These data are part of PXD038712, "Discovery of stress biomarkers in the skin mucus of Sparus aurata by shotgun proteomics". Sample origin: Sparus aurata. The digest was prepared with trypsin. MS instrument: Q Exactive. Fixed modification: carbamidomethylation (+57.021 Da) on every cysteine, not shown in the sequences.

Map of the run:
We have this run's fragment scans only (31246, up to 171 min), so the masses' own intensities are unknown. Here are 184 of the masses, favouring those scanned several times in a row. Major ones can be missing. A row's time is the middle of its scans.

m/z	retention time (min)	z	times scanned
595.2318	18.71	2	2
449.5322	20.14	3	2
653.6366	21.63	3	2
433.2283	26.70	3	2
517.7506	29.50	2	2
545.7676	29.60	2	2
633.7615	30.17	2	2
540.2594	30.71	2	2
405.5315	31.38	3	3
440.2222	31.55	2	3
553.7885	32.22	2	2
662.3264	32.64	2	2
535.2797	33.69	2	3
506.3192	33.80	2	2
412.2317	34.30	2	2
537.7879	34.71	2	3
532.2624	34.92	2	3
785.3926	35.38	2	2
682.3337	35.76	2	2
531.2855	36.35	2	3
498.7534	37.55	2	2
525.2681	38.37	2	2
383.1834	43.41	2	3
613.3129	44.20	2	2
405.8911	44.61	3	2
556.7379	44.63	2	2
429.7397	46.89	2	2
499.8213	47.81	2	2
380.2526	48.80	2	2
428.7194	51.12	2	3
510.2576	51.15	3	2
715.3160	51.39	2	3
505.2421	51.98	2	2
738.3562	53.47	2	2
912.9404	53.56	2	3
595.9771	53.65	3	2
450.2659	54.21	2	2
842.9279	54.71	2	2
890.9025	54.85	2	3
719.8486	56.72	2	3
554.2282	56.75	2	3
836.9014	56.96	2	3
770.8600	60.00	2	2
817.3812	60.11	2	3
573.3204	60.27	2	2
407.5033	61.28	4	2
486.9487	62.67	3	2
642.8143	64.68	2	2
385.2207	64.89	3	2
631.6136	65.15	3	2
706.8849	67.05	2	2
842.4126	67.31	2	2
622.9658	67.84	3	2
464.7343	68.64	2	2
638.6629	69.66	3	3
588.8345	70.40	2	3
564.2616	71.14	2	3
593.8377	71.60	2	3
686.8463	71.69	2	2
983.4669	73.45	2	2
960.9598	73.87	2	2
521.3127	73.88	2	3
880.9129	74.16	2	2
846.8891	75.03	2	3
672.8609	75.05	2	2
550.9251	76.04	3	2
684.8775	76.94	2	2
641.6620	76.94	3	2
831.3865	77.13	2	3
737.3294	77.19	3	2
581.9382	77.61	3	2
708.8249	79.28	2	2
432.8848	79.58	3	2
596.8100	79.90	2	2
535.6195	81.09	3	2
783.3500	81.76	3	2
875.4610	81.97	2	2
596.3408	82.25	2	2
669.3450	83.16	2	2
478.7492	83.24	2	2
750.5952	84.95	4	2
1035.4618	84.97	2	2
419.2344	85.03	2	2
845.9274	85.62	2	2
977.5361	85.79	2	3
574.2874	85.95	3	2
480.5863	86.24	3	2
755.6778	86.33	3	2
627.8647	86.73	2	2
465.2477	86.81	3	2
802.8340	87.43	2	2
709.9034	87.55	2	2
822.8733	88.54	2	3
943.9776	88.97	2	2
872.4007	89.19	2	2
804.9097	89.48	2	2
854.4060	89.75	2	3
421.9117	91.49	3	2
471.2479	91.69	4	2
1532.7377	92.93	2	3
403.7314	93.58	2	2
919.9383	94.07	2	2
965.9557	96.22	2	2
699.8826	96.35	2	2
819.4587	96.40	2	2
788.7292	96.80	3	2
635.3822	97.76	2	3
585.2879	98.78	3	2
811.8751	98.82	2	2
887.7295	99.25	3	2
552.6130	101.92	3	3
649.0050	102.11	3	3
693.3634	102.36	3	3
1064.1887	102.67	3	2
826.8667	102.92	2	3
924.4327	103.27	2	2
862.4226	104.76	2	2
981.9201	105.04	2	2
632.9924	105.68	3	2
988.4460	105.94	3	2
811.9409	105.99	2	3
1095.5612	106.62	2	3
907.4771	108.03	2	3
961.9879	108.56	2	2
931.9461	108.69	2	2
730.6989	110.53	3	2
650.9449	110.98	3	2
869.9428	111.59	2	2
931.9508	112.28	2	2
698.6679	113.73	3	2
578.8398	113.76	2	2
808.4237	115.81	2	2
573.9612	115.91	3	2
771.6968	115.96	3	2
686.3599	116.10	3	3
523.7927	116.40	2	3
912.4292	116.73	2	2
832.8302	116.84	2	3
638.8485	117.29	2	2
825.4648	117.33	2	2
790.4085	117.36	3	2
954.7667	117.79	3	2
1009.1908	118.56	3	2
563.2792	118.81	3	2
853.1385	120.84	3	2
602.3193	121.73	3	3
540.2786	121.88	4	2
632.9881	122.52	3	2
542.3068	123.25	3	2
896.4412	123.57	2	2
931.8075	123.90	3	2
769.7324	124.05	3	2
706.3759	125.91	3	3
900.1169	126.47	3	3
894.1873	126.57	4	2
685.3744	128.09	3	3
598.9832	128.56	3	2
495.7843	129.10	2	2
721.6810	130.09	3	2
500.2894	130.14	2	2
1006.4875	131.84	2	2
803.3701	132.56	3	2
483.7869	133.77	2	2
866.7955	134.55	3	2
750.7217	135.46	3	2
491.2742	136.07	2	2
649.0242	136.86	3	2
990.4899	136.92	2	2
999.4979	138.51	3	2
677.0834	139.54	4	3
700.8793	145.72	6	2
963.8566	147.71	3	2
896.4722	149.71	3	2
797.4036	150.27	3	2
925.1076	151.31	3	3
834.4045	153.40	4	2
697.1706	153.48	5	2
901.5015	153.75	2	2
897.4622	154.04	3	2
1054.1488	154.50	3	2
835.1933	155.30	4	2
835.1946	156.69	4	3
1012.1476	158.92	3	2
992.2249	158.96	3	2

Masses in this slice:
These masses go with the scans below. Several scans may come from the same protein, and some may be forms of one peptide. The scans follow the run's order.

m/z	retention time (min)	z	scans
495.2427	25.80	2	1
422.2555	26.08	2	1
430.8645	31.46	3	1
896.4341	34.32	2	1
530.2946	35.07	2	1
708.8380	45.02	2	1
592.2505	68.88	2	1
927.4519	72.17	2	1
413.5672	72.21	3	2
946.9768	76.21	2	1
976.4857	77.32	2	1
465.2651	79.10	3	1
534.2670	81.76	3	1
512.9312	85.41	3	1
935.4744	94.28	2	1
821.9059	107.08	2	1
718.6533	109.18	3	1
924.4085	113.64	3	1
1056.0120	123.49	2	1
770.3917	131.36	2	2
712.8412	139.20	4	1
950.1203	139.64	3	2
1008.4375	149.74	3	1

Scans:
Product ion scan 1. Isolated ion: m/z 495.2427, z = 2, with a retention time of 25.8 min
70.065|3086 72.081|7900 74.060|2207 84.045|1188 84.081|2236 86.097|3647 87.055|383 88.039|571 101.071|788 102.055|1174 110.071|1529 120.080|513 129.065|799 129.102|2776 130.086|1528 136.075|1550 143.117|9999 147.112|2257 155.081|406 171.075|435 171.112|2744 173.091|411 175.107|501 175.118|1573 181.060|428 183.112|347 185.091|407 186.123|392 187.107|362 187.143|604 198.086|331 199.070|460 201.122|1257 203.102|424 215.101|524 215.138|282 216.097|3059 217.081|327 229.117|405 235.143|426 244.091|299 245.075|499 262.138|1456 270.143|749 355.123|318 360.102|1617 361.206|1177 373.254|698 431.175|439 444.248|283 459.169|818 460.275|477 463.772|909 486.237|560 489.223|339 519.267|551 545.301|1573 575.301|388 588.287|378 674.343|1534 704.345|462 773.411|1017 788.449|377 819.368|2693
Identified fragments: y1+ +K at 147.112; y2+ +D at 262.138; y3+ +V at 361.206; y4+ +V at 460.275; y5+ +D at 575.301; y6+ +E at 704.345; y7+ +D at 819.368; b2+ +AV at 171.112; y1-H2O+ at 129.102; y1-NH3+ at 130.086; a2+ at 143.117; precursor-H2O++ at 486.237; internal DED at 360.102; internal VDED at 459.169; imm. V at 72.081; imm. E-H2O at 84.045; imm. K-NH3 at 84.081; imm. D at 88.039; imm. E at 102.055
Candidate peptides:
  AVDEDVVDK | 99%
Protein: Zgc:63587 (zgc:63587, A0A671TJX2)
Likely co-fragmented peptide: TNVEGDVVR, 2+, precursor 494.76. Ions: y1+ at 175.118; b2+ at 216.097; y3+ at 373.254; y5+ at 545.301; y6+ at 674.343; y7+ at 773.411

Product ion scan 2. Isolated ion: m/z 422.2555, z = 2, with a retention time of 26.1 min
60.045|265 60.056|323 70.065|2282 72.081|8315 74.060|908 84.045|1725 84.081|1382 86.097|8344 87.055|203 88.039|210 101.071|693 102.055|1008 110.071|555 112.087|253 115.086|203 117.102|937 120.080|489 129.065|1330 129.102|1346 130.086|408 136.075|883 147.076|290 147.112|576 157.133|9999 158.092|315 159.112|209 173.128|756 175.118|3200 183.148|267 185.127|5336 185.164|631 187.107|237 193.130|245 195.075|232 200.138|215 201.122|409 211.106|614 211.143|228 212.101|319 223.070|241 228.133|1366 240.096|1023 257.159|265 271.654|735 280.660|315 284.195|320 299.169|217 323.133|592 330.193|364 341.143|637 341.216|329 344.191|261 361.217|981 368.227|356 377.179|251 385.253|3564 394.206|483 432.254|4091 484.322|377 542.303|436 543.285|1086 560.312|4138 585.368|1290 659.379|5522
Identified fragments: y1+ +R at 175.118; y3+ +SV at 361.217; y4+ +A at 432.254; y5+ +Q at 560.312; y5++ at 280.660; y6+ +V at 659.379; y6++ at 330.193; b2+ +AI at 185.127; b3+ +V at 284.195; y1-NH3+ at 158.092; y2-NH3+ at 257.159; y3-NH3+ at 344.191; y5-H2O+ at 542.303; y5-NH3+ at 543.285; y5-H2O++ at 271.654; a2+ at 157.133; internal SV-CO at 159.112; internal SV at 187.107; internal VQ-CO at 200.138; internal VQ at 228.133; internal VQA at 299.169; internal IVQ at 341.216; imm. S at 60.045; imm. V at 72.081; imm. Q-NH3 at 84.045; imm. L/I at 86.097; imm. Q at 101.071; imm. R-NH3 at 112.087
Candidate peptides:
  AIVQASVR | 99%
Protein: Aminoacyl tRNA synthetase complex interacting multifunctional protein 1a (AIMP1, A0A671WZG6)

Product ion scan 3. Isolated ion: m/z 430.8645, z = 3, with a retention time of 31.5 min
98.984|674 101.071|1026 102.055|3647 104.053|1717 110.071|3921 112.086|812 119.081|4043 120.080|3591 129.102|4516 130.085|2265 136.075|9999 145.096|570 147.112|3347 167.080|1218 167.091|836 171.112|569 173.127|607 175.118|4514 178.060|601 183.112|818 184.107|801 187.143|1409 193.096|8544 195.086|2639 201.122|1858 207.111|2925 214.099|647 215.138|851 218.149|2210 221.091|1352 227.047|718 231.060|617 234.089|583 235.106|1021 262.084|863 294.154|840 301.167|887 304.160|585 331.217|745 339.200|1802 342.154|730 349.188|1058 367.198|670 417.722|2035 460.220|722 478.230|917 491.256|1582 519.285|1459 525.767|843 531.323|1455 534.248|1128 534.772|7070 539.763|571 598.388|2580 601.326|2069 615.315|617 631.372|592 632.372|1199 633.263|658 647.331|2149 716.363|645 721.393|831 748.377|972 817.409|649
Identified fragments: y1+ +K at 147.112; y2+ +A at 218.149; y3+ +M at 349.188; y4+ +E at 478.230; b3+ +VGH at 294.154; y1-NH3+ at 130.085; y2-NH3+ at 201.122; y4-H2O+ at 460.220; a2+ at 129.102; internal GHF at 342.154; imm. E at 102.055; imm. M at 104.053; imm. H at 110.071; imm. F at 120.080
Candidate peptides:
  VGHFNEEEMAK | 99%
Protein: Tubulin folding cofactor B (TBCB, A0A671VWR8)

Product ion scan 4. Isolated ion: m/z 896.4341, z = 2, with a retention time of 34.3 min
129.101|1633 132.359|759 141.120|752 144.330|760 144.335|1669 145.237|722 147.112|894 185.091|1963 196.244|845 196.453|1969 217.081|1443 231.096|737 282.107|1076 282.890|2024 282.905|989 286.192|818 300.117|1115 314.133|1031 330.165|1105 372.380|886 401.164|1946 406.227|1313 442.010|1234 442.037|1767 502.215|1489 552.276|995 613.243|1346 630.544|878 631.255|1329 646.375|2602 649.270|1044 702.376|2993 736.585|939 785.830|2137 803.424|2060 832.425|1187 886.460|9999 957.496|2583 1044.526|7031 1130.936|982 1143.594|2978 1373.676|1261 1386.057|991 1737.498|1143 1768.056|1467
Identified fragments: y1+ +K at 147.112; y4+ +AST at 406.227; y7+ +PAQ at 702.376; y9+ +PS at 886.460; y10+ +A at 957.496; y11+ +S at 1044.526; y12+ +V at 1143.594; y14+ +TE at 1373.676; b2+ +TD at 217.081; b6+ at 649.270; y1-H2O+ at 129.101; b3-H2O+ at 300.117; b4-H2O+ at 401.164; b5-H2O+ at 502.215; b6-H2O+ at 631.255; internal PS at 185.091; internal TE at 231.096; internal TEV at 330.165; internal PSPAQA at 552.276
Candidate peptides:
  TDTTTEVSAPSPAQASTK | 99%
Protein: Snf2-related CREBBP activator protein (srcap, A0A671WMP2)

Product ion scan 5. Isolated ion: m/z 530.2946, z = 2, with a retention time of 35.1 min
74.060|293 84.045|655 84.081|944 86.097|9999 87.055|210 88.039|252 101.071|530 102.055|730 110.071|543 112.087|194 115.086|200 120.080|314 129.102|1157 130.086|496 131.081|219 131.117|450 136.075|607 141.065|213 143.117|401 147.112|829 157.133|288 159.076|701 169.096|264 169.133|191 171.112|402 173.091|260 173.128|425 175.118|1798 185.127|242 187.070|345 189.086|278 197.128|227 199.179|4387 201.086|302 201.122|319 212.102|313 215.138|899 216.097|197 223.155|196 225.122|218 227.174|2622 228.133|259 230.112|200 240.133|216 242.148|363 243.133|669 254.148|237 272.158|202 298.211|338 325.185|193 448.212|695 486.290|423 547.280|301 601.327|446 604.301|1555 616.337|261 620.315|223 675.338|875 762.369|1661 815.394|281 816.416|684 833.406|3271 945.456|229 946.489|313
Identified fragments: y1+ +R at 175.118; y4+ +SAD at 448.212; y5+ +V at 547.280; y6+ +G at 604.301; y7+ +A at 675.338; y8+ +S at 762.369; y9+ +A at 833.406; y10+ +L at 946.489; b2+ +LL at 227.174; b3+ +A at 298.211; y9-H2O+ at 815.394; a2+ at 199.179; internal AS-CO at 131.081; internal AS-H2O at 141.065; internal LA-CO at 157.133; internal AS at 159.076; internal LA at 185.127; internal AD at 187.070; internal ASA-H2O at 212.102; internal SAG at 216.097; internal AGV at 228.133; internal ASA at 230.112; internal LAS-H2O at 254.148; internal LAS at 272.158; imm. L/I at 86.097; imm. D at 88.039; imm. R-NH3 at 112.087
Candidate peptides:
  LLASAGVSADR | 99%
Protein: Isoamyl acetate-hydrolyzing esterase 1 homolog (IAH1, A0A671YQR7)

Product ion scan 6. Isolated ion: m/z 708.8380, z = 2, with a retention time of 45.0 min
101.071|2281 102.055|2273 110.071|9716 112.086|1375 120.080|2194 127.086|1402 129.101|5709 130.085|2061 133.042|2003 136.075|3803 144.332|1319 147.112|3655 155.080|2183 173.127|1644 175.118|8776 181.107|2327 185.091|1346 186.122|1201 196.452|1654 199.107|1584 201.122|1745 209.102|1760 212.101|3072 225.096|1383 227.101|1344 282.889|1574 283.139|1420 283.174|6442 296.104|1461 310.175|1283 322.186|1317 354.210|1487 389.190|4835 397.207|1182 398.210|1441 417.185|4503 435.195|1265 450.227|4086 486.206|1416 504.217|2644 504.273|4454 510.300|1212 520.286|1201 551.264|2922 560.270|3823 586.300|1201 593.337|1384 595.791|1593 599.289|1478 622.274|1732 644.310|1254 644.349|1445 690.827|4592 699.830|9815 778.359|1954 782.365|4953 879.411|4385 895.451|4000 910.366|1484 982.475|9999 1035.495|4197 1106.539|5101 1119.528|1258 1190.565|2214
Identified fragments: y1+ +R at 175.118; y4+ +TVE at 504.273; y6+ +YD at 782.365; y7+ +I at 895.451; y8+ +S at 982.475; y9+ +H at 1119.528; y9++ at 560.270; y10+ +A at 1190.565; y10++ at 595.791; y11++ +P at 644.310; b2+ +EP at 227.101; b4+ +AH at 435.195; y9-H2O++ at 551.264; b4-H2O+ at 417.185; b5-H2O+ at 504.217; a1+ at 102.055; a2+ at 199.107; precursor-H2O++ at 699.830; internal SI-CO at 173.127; internal AH-CO at 181.107; internal SI at 201.122; internal AH at 209.102; internal HS at 225.096; imm. H at 110.071; imm. R-NH3 at 112.086; imm. Y at 136.075
Candidate peptides:
  EPAHSIYDTVER | 99%
Protein: Asparagine synthetase [glutamine-hydrolyzing] (ASNS, A0A671WEI7)

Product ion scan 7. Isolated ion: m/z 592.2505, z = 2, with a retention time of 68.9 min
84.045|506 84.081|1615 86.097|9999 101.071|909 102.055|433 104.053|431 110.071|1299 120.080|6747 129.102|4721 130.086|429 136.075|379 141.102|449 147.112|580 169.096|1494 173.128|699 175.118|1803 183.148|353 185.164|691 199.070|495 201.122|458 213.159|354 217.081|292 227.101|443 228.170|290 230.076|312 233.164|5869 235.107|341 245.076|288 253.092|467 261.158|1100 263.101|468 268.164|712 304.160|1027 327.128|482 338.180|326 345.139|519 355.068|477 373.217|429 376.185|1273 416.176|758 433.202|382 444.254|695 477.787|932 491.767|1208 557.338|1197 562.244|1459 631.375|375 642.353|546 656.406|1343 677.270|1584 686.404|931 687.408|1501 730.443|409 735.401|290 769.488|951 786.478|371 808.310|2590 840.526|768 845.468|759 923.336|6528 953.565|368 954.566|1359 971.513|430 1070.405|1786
Identified fragments: y1+ +R at 175.118; y2+ +E at 304.160; y3+ +E at 433.202; y4+ +E at 562.244; y5+ +D at 677.270; y6+ +M at 808.310; y7+ +D at 923.336; y8+ +F at 1070.405; b2+ +LF at 261.158; b3+ +D at 376.185; y3-NH3+ at 416.176; a2+ at 233.164; internal DE-CO at 217.081; internal FD-CO at 235.107; internal DE at 245.076; internal FD at 263.101; imm. E-H2O at 84.045; imm. L/I at 86.097; imm. E at 102.055; imm. M at 104.053; imm. F at 120.080
Candidate peptides:
  LFDMDEEER | 99%
Protein: Obg-like ATPase 1 (LOC115597645, A0A671YQK5)

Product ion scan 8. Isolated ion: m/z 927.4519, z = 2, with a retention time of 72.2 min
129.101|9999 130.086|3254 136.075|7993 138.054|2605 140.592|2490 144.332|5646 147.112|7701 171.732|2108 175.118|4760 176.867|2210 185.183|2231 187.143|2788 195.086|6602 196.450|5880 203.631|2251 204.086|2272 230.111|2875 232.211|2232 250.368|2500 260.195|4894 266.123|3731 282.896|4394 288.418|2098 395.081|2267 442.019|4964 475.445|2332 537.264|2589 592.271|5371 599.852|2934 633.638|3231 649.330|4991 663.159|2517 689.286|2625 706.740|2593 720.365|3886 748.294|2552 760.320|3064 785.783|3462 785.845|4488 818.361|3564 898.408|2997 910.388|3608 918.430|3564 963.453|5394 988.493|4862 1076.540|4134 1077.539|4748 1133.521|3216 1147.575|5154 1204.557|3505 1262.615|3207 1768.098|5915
Identified fragments: none
Candidate peptides: unassigned

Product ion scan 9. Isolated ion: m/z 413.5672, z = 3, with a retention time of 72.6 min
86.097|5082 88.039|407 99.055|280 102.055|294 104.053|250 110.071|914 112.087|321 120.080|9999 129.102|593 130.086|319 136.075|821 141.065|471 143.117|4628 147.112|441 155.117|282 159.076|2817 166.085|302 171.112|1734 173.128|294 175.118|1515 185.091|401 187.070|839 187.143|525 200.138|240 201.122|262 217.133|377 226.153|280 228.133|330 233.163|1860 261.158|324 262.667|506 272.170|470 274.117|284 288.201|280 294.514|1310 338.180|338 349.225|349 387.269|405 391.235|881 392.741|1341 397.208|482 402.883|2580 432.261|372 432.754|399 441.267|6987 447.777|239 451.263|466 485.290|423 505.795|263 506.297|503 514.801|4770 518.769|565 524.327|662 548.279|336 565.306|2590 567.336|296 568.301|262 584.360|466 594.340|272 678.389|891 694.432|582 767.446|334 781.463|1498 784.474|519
Identified fragments: y1+ +R at 175.118; y2+ +L at 288.201; y3+ +V at 387.269; y4+ +H at 524.327; y4++ at 262.667; y6+ +GL at 694.432; y7+ +S at 781.463; y7++ at 391.235; y8++ +I at 447.777; b2+ +DA at 187.070; a1+ at 88.039; a2+ at 159.076; imm. L/I at 86.097; imm. H at 110.071; imm. R-NH3 at 112.087
Candidate peptides:
  DAGTISGLHVLR | 99%
Protein: a variant or close relative of Heat shock protein 8 (HSPA8, A0A671U983)

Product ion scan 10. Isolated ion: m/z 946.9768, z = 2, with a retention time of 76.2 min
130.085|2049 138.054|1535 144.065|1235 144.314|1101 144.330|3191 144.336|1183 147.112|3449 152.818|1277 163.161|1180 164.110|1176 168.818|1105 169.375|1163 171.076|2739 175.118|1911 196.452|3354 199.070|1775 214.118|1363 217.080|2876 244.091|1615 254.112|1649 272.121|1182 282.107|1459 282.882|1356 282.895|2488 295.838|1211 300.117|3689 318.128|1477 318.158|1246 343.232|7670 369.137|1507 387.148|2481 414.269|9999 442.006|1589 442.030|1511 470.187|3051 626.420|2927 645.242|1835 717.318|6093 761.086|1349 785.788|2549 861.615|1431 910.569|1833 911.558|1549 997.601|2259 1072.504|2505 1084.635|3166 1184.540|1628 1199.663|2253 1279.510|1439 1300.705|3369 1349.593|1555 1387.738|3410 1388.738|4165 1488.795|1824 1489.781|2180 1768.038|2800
Identified fragments: y1+ +K at 147.112; y3+ +PV at 343.232; y4+ +A at 414.269; y6+ +LV at 626.420; y9+ +GNI at 910.569; y10+ +S at 997.601; y11+ +S at 1084.635; y12+ +D at 1199.663; y13+ +T at 1300.705; y14+ +S at 1387.738; y15+ +T at 1488.795; b2+ +DT at 217.080; b3+ +T at 318.128; y1-NH3+ at 130.085; b2-H2O+ at 199.070; b3-H2O+ at 300.117; b4-H2O+ at 387.148; y14+ iso1 at 1388.738
Candidate peptides:
  DTTSTSTDSSGNILVAPVK | 99%
Protein: Snf2-related CREBBP activator protein (srcap, A0A671WMP2)

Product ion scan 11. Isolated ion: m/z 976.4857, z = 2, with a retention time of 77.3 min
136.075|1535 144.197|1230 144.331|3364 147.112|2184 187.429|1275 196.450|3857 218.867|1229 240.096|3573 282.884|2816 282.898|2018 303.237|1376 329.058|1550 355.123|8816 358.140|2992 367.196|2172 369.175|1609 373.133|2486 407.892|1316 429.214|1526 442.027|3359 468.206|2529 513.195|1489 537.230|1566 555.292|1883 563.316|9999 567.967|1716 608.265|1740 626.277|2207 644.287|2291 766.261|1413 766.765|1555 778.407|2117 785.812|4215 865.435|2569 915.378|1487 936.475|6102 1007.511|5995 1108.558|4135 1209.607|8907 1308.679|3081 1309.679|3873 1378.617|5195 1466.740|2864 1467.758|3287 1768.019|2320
Identified fragments: y1+ +K at 147.112; y3+ +GY at 367.196; y5+ +PV at 563.316; y7+ +SQ at 778.407; y8+ +S at 865.435; y9+ +A at 936.475; y10+ +A at 1007.511; y11+ +T at 1108.558; y12+ +T at 1209.607; y13+ +V at 1308.679; y15+ +SA at 1466.740; b3+ +EQD at 373.133; b6+ +LSA at 644.287; b2-H2O+ at 240.096; b3-H2O+ at 355.123; b4-H2O+ at 468.206; b6-H2O+ at 626.277; imm. Y at 136.075; y13+ iso1 at 1309.679
Candidate peptides:
  EQDLSAVTTAASSQPVGYK | 99%
Protein: Protein CASC3 (casc3, A0A671WEZ2)

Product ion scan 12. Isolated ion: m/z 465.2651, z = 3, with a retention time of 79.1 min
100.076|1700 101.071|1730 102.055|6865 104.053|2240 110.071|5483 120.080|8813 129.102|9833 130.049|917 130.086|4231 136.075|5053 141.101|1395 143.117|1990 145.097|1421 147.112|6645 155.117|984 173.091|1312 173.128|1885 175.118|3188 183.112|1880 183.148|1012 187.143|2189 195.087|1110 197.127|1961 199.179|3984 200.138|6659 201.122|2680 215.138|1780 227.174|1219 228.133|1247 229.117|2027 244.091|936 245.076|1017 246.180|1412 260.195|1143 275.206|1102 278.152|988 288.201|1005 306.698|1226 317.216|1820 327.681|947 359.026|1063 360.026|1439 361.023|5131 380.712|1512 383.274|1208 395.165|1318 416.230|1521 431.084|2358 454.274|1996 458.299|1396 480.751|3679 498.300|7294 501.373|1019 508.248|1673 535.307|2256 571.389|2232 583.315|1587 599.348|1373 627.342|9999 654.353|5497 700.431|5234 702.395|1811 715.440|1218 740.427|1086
Identified fragments: y1+ +K at 147.112; y2+ +I at 260.195; y3+ +G at 317.216; y4+ +H at 454.274; y5+ +E at 583.315; y6+ +A at 654.353; y6++ at 327.681; b3+ +RIL at 383.274; b4+ +D at 498.300; b5+ +E at 627.342; b6+ +I at 740.427; y1-H2O+ at 129.102; y1-NH3+ at 130.086; a5+ at 599.348; internal AEHG at 395.165; imm. E at 102.055; imm. H at 110.071
Candidate peptides:
  RILDEIAEHGIK | 99%
Protein: Zgc:63587 (zgc:63587, A0A671TJX2)

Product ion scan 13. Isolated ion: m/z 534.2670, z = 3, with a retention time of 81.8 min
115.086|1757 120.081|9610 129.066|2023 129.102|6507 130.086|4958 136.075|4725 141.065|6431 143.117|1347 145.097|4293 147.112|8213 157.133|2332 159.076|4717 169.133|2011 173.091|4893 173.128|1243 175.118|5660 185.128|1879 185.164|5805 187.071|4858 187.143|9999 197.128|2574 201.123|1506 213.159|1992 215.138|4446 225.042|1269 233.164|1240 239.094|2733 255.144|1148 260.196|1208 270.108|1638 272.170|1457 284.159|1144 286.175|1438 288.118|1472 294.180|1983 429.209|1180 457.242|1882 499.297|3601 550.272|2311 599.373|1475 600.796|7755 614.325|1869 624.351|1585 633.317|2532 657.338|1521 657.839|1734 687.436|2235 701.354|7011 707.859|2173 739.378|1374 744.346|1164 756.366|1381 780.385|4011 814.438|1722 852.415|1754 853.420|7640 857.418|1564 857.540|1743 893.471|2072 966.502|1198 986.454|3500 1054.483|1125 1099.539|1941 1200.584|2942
Identified fragments: y1+ +K at 147.112; y2+ +F at 294.180; y3+ +Y at 457.242; y6+ +ERD at 857.418; y6++ at 429.209; y7+ +E at 986.454; y8+ +L at 1099.539; y8++ at 550.272; y9+ +T at 1200.584; y9++ at 600.796; y10++ +L at 657.338; y11++ +T at 707.859; b2+ +AD at 187.071; b3+ +T at 288.118; y1-H2O+ at 129.102; y1-NH3+ at 130.086; y12-H2O++ at 756.366; b3-H2O+ at 270.108; a2+ at 159.076; imm. F at 120.081; imm. Y at 136.075; y10++ iso1 at 657.839
Candidate peptides:
  ADTLTLEERDYFK | 99%
Protein: Septin 9b (SEPTIN9, A0A671V9H4)

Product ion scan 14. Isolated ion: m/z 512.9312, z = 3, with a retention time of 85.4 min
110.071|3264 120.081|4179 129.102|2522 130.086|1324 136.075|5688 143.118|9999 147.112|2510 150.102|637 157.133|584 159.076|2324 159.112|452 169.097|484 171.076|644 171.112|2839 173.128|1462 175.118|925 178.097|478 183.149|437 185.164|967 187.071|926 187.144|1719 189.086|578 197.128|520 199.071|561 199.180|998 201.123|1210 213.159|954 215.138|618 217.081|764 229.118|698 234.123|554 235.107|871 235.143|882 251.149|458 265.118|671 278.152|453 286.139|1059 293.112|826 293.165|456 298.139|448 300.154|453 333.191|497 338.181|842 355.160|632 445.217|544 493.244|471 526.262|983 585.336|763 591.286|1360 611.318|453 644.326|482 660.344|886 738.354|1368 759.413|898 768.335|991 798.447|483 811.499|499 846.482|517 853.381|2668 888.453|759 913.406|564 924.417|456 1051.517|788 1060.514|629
Identified fragments: y1+ +K at 147.112; y5+ at 660.344; y6+ +V at 759.413; y7+ +E at 888.453; y8+ +Y at 1051.517; y8++ at 526.262; y10++ +GI at 611.318; b2+ +ES at 217.081; y1-H2O+ at 129.102; y1-NH3+ at 130.086; b2-H2O+ at 199.071; b3-H2O+ at 298.139; b4-H2O+ at 355.160; a2+ at 189.086; internal VTH at 338.181; imm. H at 110.071; imm. F at 120.081; imm. Y at 136.075
Candidate peptides:
  ESVGIYEVTHQFK | 90%
Protein: CXXC motif containing zinc binding protein (CZIB, A0A671UP49)

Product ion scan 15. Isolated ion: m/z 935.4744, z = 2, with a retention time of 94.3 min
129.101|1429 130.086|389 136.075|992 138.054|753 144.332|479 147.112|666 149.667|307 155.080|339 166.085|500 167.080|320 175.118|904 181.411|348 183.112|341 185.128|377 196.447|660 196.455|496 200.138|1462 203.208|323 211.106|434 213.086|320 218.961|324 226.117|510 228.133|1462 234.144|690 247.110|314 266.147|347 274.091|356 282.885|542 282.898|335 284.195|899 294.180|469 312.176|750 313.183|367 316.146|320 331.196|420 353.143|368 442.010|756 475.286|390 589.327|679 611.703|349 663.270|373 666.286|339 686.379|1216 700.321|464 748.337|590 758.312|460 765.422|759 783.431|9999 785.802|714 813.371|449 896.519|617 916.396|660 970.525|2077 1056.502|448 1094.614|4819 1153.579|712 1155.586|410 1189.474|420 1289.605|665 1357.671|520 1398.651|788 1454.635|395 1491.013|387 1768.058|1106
Identified fragments: y1+ +K at 147.112; y2+ +S at 234.144; y5+ +GLA at 475.286; y7+ +GG at 589.327; y8+ +P at 686.379; y9+ +P at 783.431; y10+ +L at 896.519; y12+ +PT at 1094.614; b2+ +NL at 228.133; y1-H2O+ at 129.101; y1-NH3+ at 130.086; y9-H2O+ at 765.422; b2-NH3+ at 211.106; b8-H2O+ at 758.312; a2+ at 200.138; internal PG at 155.080; internal LA at 185.128
Candidate peptides:
  NLSTDGGMPTLPPGGGLASK | 90%
Protein: protein-serine/threonine phosphatase (PPM1B, A0A671XY65)

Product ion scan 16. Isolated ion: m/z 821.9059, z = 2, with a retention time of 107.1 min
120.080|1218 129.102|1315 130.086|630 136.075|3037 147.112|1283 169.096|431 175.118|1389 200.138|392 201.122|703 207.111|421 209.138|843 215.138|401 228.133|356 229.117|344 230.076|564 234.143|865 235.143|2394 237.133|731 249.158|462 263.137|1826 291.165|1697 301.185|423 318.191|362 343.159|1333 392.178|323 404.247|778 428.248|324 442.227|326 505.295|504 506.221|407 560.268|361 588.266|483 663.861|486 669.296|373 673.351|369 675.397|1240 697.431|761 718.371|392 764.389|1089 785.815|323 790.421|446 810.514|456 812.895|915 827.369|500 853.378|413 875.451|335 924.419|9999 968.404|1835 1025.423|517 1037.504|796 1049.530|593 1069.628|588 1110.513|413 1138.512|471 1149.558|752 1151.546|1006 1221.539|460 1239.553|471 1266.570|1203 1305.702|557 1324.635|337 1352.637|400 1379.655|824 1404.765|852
Identified fragments: y1+ +K at 147.112; y2+ +S at 234.143; y3+ +G at 291.165; y4+ +L at 404.247; y5+ +T at 505.295; y7+ +GL at 675.397; y8+ +N[+0.9840] at 790.421; y14++ at 764.389; b7+ at 853.378; b8+ +N[+0.9840] at 968.404; b9+ +G at 1025.423; b10+ +L at 1138.512; b11+ +T at 1239.553; b12+ +L at 1352.637; y1-H2O+ at 129.102; y1-NH3+ at 130.086; b11-H2O+ at 1221.539; a10+ at 1110.513; precursor-H2O++ at 812.895; imm. F at 120.080
Candidate peptides:
  DREGFFTN[+0.9840]GLTLGSK | 99%
Protein: Profilin (pfn2, A0A671Z4F9)

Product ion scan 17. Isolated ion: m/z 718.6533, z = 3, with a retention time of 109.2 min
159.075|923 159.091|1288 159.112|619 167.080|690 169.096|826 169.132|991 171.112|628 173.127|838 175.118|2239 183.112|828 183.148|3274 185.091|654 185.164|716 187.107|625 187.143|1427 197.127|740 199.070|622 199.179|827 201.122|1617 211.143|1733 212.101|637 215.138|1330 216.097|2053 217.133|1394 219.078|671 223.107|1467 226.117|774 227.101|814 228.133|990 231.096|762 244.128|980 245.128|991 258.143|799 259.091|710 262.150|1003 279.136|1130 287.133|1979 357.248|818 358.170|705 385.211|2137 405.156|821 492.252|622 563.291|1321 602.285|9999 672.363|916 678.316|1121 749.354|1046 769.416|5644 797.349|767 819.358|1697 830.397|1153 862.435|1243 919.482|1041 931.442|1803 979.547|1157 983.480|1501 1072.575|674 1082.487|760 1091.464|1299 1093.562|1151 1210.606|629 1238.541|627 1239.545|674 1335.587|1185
Identified fragments: y1+ +R at 175.118; y2+ +S at 262.150; y5+ +PNE at 602.285; y7+ +ID at 830.397; y8+ +T at 931.442; y9+ +C at 1091.464; y10+ +F at 1238.541; y11+ +P at 1335.587; b2+ +SQ at 216.097; b3+ +A at 287.133; b4+ +A at 358.170; b8+ at 819.358; b2-NH3+ at 199.070; internal PFC at 405.156; y10+ iso1 at 1239.545
Candidate peptides:
  SQAAAENFPFCTIDPNESR | 99%
Protein: Obg-like ATPase 1 (LOC115597645, A0A671YQK5)

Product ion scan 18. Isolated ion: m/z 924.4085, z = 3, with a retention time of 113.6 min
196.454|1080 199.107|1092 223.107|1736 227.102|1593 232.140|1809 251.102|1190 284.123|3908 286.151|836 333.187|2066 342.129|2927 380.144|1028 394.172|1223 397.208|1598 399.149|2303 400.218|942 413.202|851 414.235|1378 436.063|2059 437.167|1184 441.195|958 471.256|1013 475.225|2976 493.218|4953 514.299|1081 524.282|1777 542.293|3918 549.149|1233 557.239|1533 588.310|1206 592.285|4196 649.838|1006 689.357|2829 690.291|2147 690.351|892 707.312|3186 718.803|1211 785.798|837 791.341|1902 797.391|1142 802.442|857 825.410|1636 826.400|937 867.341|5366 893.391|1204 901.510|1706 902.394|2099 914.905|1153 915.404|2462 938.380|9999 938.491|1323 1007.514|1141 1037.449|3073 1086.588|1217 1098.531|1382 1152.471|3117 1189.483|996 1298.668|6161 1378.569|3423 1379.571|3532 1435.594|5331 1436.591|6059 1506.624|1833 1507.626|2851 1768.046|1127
Identified fragments: y2+ +GR at 232.140; y3+ +T at 333.187; y4+ +C at 493.218; y5+ +V at 592.285; y6+ +D at 707.312; y7+ +C at 867.341; y8+ +A at 938.380; y9+ +V at 1037.449; y10+ +D at 1152.471; y12+ +PE at 1378.569; y13+ +G at 1435.594; y14+ +A at 1506.624; b4+ at 400.218; b5+ +A at 471.256; b6+ +A at 542.293; y6-NH3+ at 690.291; b6-H2O+ at 524.282; a6+ at 514.299; internal PE-CO at 199.107; internal PE at 227.102; internal GPE at 284.123; internal PED at 342.129; internal GPED at 399.149; internal PEDV at 441.195; y12+ iso1 at 1379.571; y13+ iso1 at 1436.591; y14+ iso1 at 1507.626
Candidate peptides:
  TGLQAATADLCYAGPEDVACDVCTGR | 99%
Protein: E3 ubiquitin/ISG15 ligase TRIM25-like (A0A671UKK1)

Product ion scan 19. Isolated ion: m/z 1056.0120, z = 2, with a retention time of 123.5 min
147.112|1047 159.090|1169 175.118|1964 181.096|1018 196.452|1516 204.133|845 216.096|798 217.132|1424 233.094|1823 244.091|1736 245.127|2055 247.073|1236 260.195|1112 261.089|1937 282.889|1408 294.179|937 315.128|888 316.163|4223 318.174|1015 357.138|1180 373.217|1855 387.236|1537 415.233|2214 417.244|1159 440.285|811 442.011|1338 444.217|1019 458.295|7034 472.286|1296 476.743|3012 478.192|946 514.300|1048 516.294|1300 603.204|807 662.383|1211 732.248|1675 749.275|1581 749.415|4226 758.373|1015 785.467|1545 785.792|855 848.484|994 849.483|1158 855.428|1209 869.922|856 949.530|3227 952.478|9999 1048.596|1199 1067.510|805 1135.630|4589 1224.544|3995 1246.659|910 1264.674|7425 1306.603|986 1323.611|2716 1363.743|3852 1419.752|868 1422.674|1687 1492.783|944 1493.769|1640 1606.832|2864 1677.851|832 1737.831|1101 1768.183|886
Identified fragments: y1+ +K at 147.112; y2+ +G at 204.133; y3+ +N at 318.174; y4+ +V at 417.244; y11+ at 1224.544; y12+ +V at 1323.611; y13+ +V at 1422.674; y16+ +PFA at 1737.831; b2+ +EM at 261.089; a2+ at 233.094
Candidate peptides:
  EMIPFAVVGSDQEYQVNGK | 98%
Protein: Septin 9b (SEPTIN9, A0A671V9H4)

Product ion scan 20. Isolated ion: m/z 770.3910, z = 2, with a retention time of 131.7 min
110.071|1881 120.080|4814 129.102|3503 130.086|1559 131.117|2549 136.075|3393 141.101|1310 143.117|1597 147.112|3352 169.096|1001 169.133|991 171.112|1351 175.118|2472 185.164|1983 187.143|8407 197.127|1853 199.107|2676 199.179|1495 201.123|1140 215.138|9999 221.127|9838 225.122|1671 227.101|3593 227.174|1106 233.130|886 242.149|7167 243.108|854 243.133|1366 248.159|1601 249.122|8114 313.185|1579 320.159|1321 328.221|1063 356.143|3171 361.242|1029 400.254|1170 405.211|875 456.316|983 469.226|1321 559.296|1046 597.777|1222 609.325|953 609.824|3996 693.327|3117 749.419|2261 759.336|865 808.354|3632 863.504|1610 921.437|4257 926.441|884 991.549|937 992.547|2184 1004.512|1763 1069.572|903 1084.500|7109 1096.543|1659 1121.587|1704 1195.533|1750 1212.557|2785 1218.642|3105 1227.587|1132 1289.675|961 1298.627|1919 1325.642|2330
Identified fragments: y1+ +R at 175.118; y5+ at 693.327; y6+ +D at 808.354; y7+ +I at 921.437; y8+ +Y at 1084.500; y9+ +Q at 1212.557; y10+ +I at 1325.642; b2+ +TI at 215.138; b3+ +I at 328.221; y9-NH3+ at 1195.533; y9-H2O++ at 597.777; b2-H2O+ at 197.127; a2+ at 187.143; internal IQY at 405.211; imm. F at 120.080; imm. Y at 136.075
Candidate peptides:
  TIIQYIDNQFER | 99%
Protein: Zgc:63587 (zgc:63587, A0A671TJX2)

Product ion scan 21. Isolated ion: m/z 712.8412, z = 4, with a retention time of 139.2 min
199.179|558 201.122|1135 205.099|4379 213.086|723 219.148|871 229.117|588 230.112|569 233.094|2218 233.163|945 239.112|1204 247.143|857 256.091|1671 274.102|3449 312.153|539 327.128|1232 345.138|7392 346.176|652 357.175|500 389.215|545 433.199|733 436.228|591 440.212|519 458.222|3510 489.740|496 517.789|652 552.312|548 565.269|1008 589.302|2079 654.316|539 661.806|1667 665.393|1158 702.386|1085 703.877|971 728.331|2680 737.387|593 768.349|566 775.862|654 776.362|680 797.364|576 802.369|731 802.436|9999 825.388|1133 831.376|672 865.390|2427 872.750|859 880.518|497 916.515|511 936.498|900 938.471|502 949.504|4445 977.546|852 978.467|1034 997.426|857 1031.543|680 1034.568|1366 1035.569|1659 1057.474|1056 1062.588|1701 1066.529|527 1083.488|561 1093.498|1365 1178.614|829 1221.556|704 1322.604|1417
Identified fragments: y3+ +NFR at 436.228; y4+ +E at 565.269; y5+ +Y at 728.331; y6+ +H at 865.390; y6++ at 433.199; y7+ +L at 978.467; y7++ at 489.740; y8+ +D at 1093.498; y9+ +Q at 1221.556; y10+ +T at 1322.604; y10++ at 661.806; y12++ +EV at 775.862; y17++ at 1083.488; y18+++ +H at 768.349; y21+++ +LVT at 872.750; b2+ +TM at 233.094; b3+ +L at 346.176; b9+ at 1057.474; y13-NH3++ at 831.376; a2+ at 205.099; internal TQD-H2O at 327.128; internal TQD at 345.138; internal QDL at 357.175; internal QEVT at 458.222; y12++ iso1 at 776.362
Candidate peptides:
  TMLVTHMQDLQEVTQDLHYENFR | 99%
Protein: Zgc:63587 (zgc:63587, A0A671TJX2)

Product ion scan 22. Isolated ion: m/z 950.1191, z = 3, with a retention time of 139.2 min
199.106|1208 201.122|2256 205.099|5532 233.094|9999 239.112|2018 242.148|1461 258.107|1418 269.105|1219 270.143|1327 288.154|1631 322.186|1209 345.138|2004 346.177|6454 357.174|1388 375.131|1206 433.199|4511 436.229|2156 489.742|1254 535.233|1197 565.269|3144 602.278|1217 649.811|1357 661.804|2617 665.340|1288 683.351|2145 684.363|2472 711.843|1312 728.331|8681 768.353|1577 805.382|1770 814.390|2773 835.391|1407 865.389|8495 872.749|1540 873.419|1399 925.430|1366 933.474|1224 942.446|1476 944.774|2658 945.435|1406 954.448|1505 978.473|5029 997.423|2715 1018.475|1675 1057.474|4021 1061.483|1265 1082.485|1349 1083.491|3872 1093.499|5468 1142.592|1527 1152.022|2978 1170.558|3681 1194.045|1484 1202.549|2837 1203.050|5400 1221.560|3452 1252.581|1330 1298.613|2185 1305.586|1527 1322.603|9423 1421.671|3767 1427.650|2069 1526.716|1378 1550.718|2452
The same neutral mass as scan 21, at another charge and at about the same time. The peaks in common include scan 21's y7+, y7++, y8+, y9+, y10+, y10++, y17++ and y21+++.
Identified fragments: y2+ +FR at 322.186; y3+ +N at 436.229; y4+ +E at 565.269; y5+ +Y at 728.331; y6+ +H at 865.389; y6++ at 433.199; y7+ +L at 978.473; y7++ at 489.742; y8+ +D at 1093.499; y9+ +Q at 1221.560; y10+ +T at 1322.603; y10++ at 661.804; y11+ +V at 1421.671; y12+ +E at 1550.718; y17++ at 1083.491; y18++ +H at 1152.022; y19++ +T at 1202.549; y21+++ +LV at 872.749; b2+ +TM at 233.094; b3+ +L at 346.177; b6+ +VTH at 683.351; b7+ +M at 814.390; b8+ +Q at 942.446; b9+ +D at 1057.474; b10+ +L at 1170.558; b11+ +Q at 1298.613; b11++ at 649.811; b12+ +E at 1427.650; b13+ +V at 1526.716; y9-H2O++ at 602.278; y10-NH3+ at 1305.586; y15-NH3++ at 945.435; b6-H2O+ at 665.340; b8-NH3+ at 925.430; b14-H2O++ at 805.382; a2+ at 205.099; internal VT at 201.122; internal TH at 239.112; internal LQ at 242.148; internal QE at 258.107; internal HM at 269.105; internal TQD at 345.138; internal QDL at 357.174; internal MQD at 375.131; y19++ iso1 at 1203.050
Candidate peptides:
  TMLVTHMQDLQEVTQDLHYENFR | 99%
Protein: Zgc:63587 (zgc:63587, A0A671TJX2)

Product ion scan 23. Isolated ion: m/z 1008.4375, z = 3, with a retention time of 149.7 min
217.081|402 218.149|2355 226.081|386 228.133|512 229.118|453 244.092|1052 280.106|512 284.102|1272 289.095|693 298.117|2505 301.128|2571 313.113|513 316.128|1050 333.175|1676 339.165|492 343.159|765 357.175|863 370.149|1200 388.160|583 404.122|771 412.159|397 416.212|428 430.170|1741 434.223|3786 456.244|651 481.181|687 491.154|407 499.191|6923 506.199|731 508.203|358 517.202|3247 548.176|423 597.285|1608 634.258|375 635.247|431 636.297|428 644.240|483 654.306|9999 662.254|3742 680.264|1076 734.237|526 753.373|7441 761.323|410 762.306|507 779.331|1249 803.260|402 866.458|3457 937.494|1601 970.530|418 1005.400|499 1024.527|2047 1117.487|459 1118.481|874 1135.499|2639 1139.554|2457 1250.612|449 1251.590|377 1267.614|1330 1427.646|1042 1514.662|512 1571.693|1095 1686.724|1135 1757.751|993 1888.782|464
Identified fragments: y2+ +AK at 218.149; y3+ +D at 333.175; y4+ +T at 434.223; y5+ +Y at 597.285; y6+ +G at 654.306; y7+ +V at 753.373; y8+ +I at 866.458; y9+ +A at 937.494; y10+ +S at 1024.527; y11+ +D at 1139.554; y12+ +Q at 1267.614; y13+ +C at 1427.646; y14+ +S at 1514.662; y15+ +G at 1571.693; y16+ +D at 1686.724; y17+ +A at 1757.751; y18+ +M at 1888.782; b2+ +[+42.0106]-SW at 316.128; b3+ +N at 430.170; b4+ +S at 517.202; b5+ +Y at 680.264; b6+ +V at 779.331; b9+ +ENL at 1135.499; y4-H2O+ at 416.212; y6-H2O+ at 636.297; b2-H2O+ at 298.117; b3-H2O+ at 412.159; b4-H2O+ at 499.191; b5-H2O+ at 662.254; b6-H2O+ at 761.323; b6-NH3+ at 762.306; b9-H2O+ at 1117.487; b9-NH3+ at 1118.481; internal TD at 217.081; internal EN-H2O at 226.081; internal NL at 228.133; internal VE at 229.118; internal EN at 244.092; internal CQ at 289.095; internal WN at 301.128; internal ENL-H2O at 339.165; internal VEN at 343.159; internal ENL at 357.175; internal WNS-H2O at 370.149; internal WNS at 388.160; internal CQD at 404.122; internal VENL at 456.244; internal SCQD at 491.154
Candidate peptides:
  [+42.0106]-SWNSYVENLMADGSCQDSAIVGYTDAK | 99%
Protein: Profilin (pfn2, A0A671Z4F9)

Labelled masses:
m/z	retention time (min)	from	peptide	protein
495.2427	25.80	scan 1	AVDEDVVDK	Zgc:63587 (A0A671TJX2)
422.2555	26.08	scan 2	AIVQASVR	AIMP1
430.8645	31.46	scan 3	VGHFNEEEMAK	TBCB
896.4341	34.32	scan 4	TDTTTEVSAPSPAQASTK	srcap
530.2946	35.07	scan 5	LLASAGVSADR	IAH1
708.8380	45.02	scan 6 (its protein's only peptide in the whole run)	EPAHSIYDTVER	ASNS (rests on one peptide)
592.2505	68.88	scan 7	LFDMDEEER	Obg-like ATPase 1 (A0A671YQK5)
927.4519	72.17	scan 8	unknown	-
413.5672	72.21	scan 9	DAGTISGLHVLR	a variant or close relative of HSPA8
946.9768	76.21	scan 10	DTTSTSTDSSGNILVAPVK	srcap
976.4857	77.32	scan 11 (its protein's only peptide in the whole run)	EQDLSAVTTAASSQPVGYK	casc3 (rests on one peptide)
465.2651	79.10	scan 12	RILDEIAEHGIK	Zgc:63587 (A0A671TJX2)
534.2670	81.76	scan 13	ADTLTLEERDYFK	SEPTIN9
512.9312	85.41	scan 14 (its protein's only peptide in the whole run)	ESVGIYEVTHQFK	CZIB (rests on one peptide)
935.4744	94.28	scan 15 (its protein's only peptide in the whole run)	NLSTDGGMPTLPPGGGLASK	PPM1B (rests on one peptide)
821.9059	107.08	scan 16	DREGFFTN[+0.9840]GLTLGSK	pfn2
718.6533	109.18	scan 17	SQAAAENFPFCTIDPNESR	Obg-like ATPase 1 (A0A671YQK5)
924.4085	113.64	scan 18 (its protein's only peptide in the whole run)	TGLQAATADLCYAGPEDVACDVCTGR	E3 ubiquitin/ISG15 ligase TRIM25-like (A0A671UKK1) (rests on one peptide)
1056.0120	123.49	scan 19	EMIPFAVVGSDQEYQVNGK	SEPTIN9
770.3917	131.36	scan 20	TIIQYIDNQFER	Zgc:63587 (A0A671TJX2)
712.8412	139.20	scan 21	TMLVTHMQDLQEVTQDLHYENFR	Zgc:63587 (A0A671TJX2)
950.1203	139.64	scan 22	TMLVTHMQDLQEVTQDLHYENFR	Zgc:63587 (A0A671TJX2)
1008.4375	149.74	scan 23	[+42.0106]-SWNSYVENLMADGSCQDSAIVGYTDAK	pfn2

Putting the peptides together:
- Scans 1, 12, 20, 21 and 22: 4 peptides of Zgc:63587 (zgc:63587, A0A671TJX2). These scans cover residues 116-127, 197-208, 277-299 and 309-317 of its 348 residues.
- Scans 4 and 10: 2 peptides of Snf2-related CREBBP activator protein (srcap, A0A671WMP2). These scans cover residues 1918-1936 and 2043-2060 of its 2076 residues.
- Scans 7 and 17: 2 peptides of Obg-like ATPase 1 (LOC115597645, A0A671YQK5). These scans cover residues 44-62 and 270-278 of its 396 residues.
- Scans 13 and 19: 2 peptides of Septin 9b (SEPTIN9, A0A671V9H4). These scans cover residues 448-460 and 495-513 of its 615 residues.
- Scans 16 and 23: 2 peptides of Profilin (pfn2, A0A671Z4F9). These scans cover residues 2-28 and 54-68 of its 139 residues.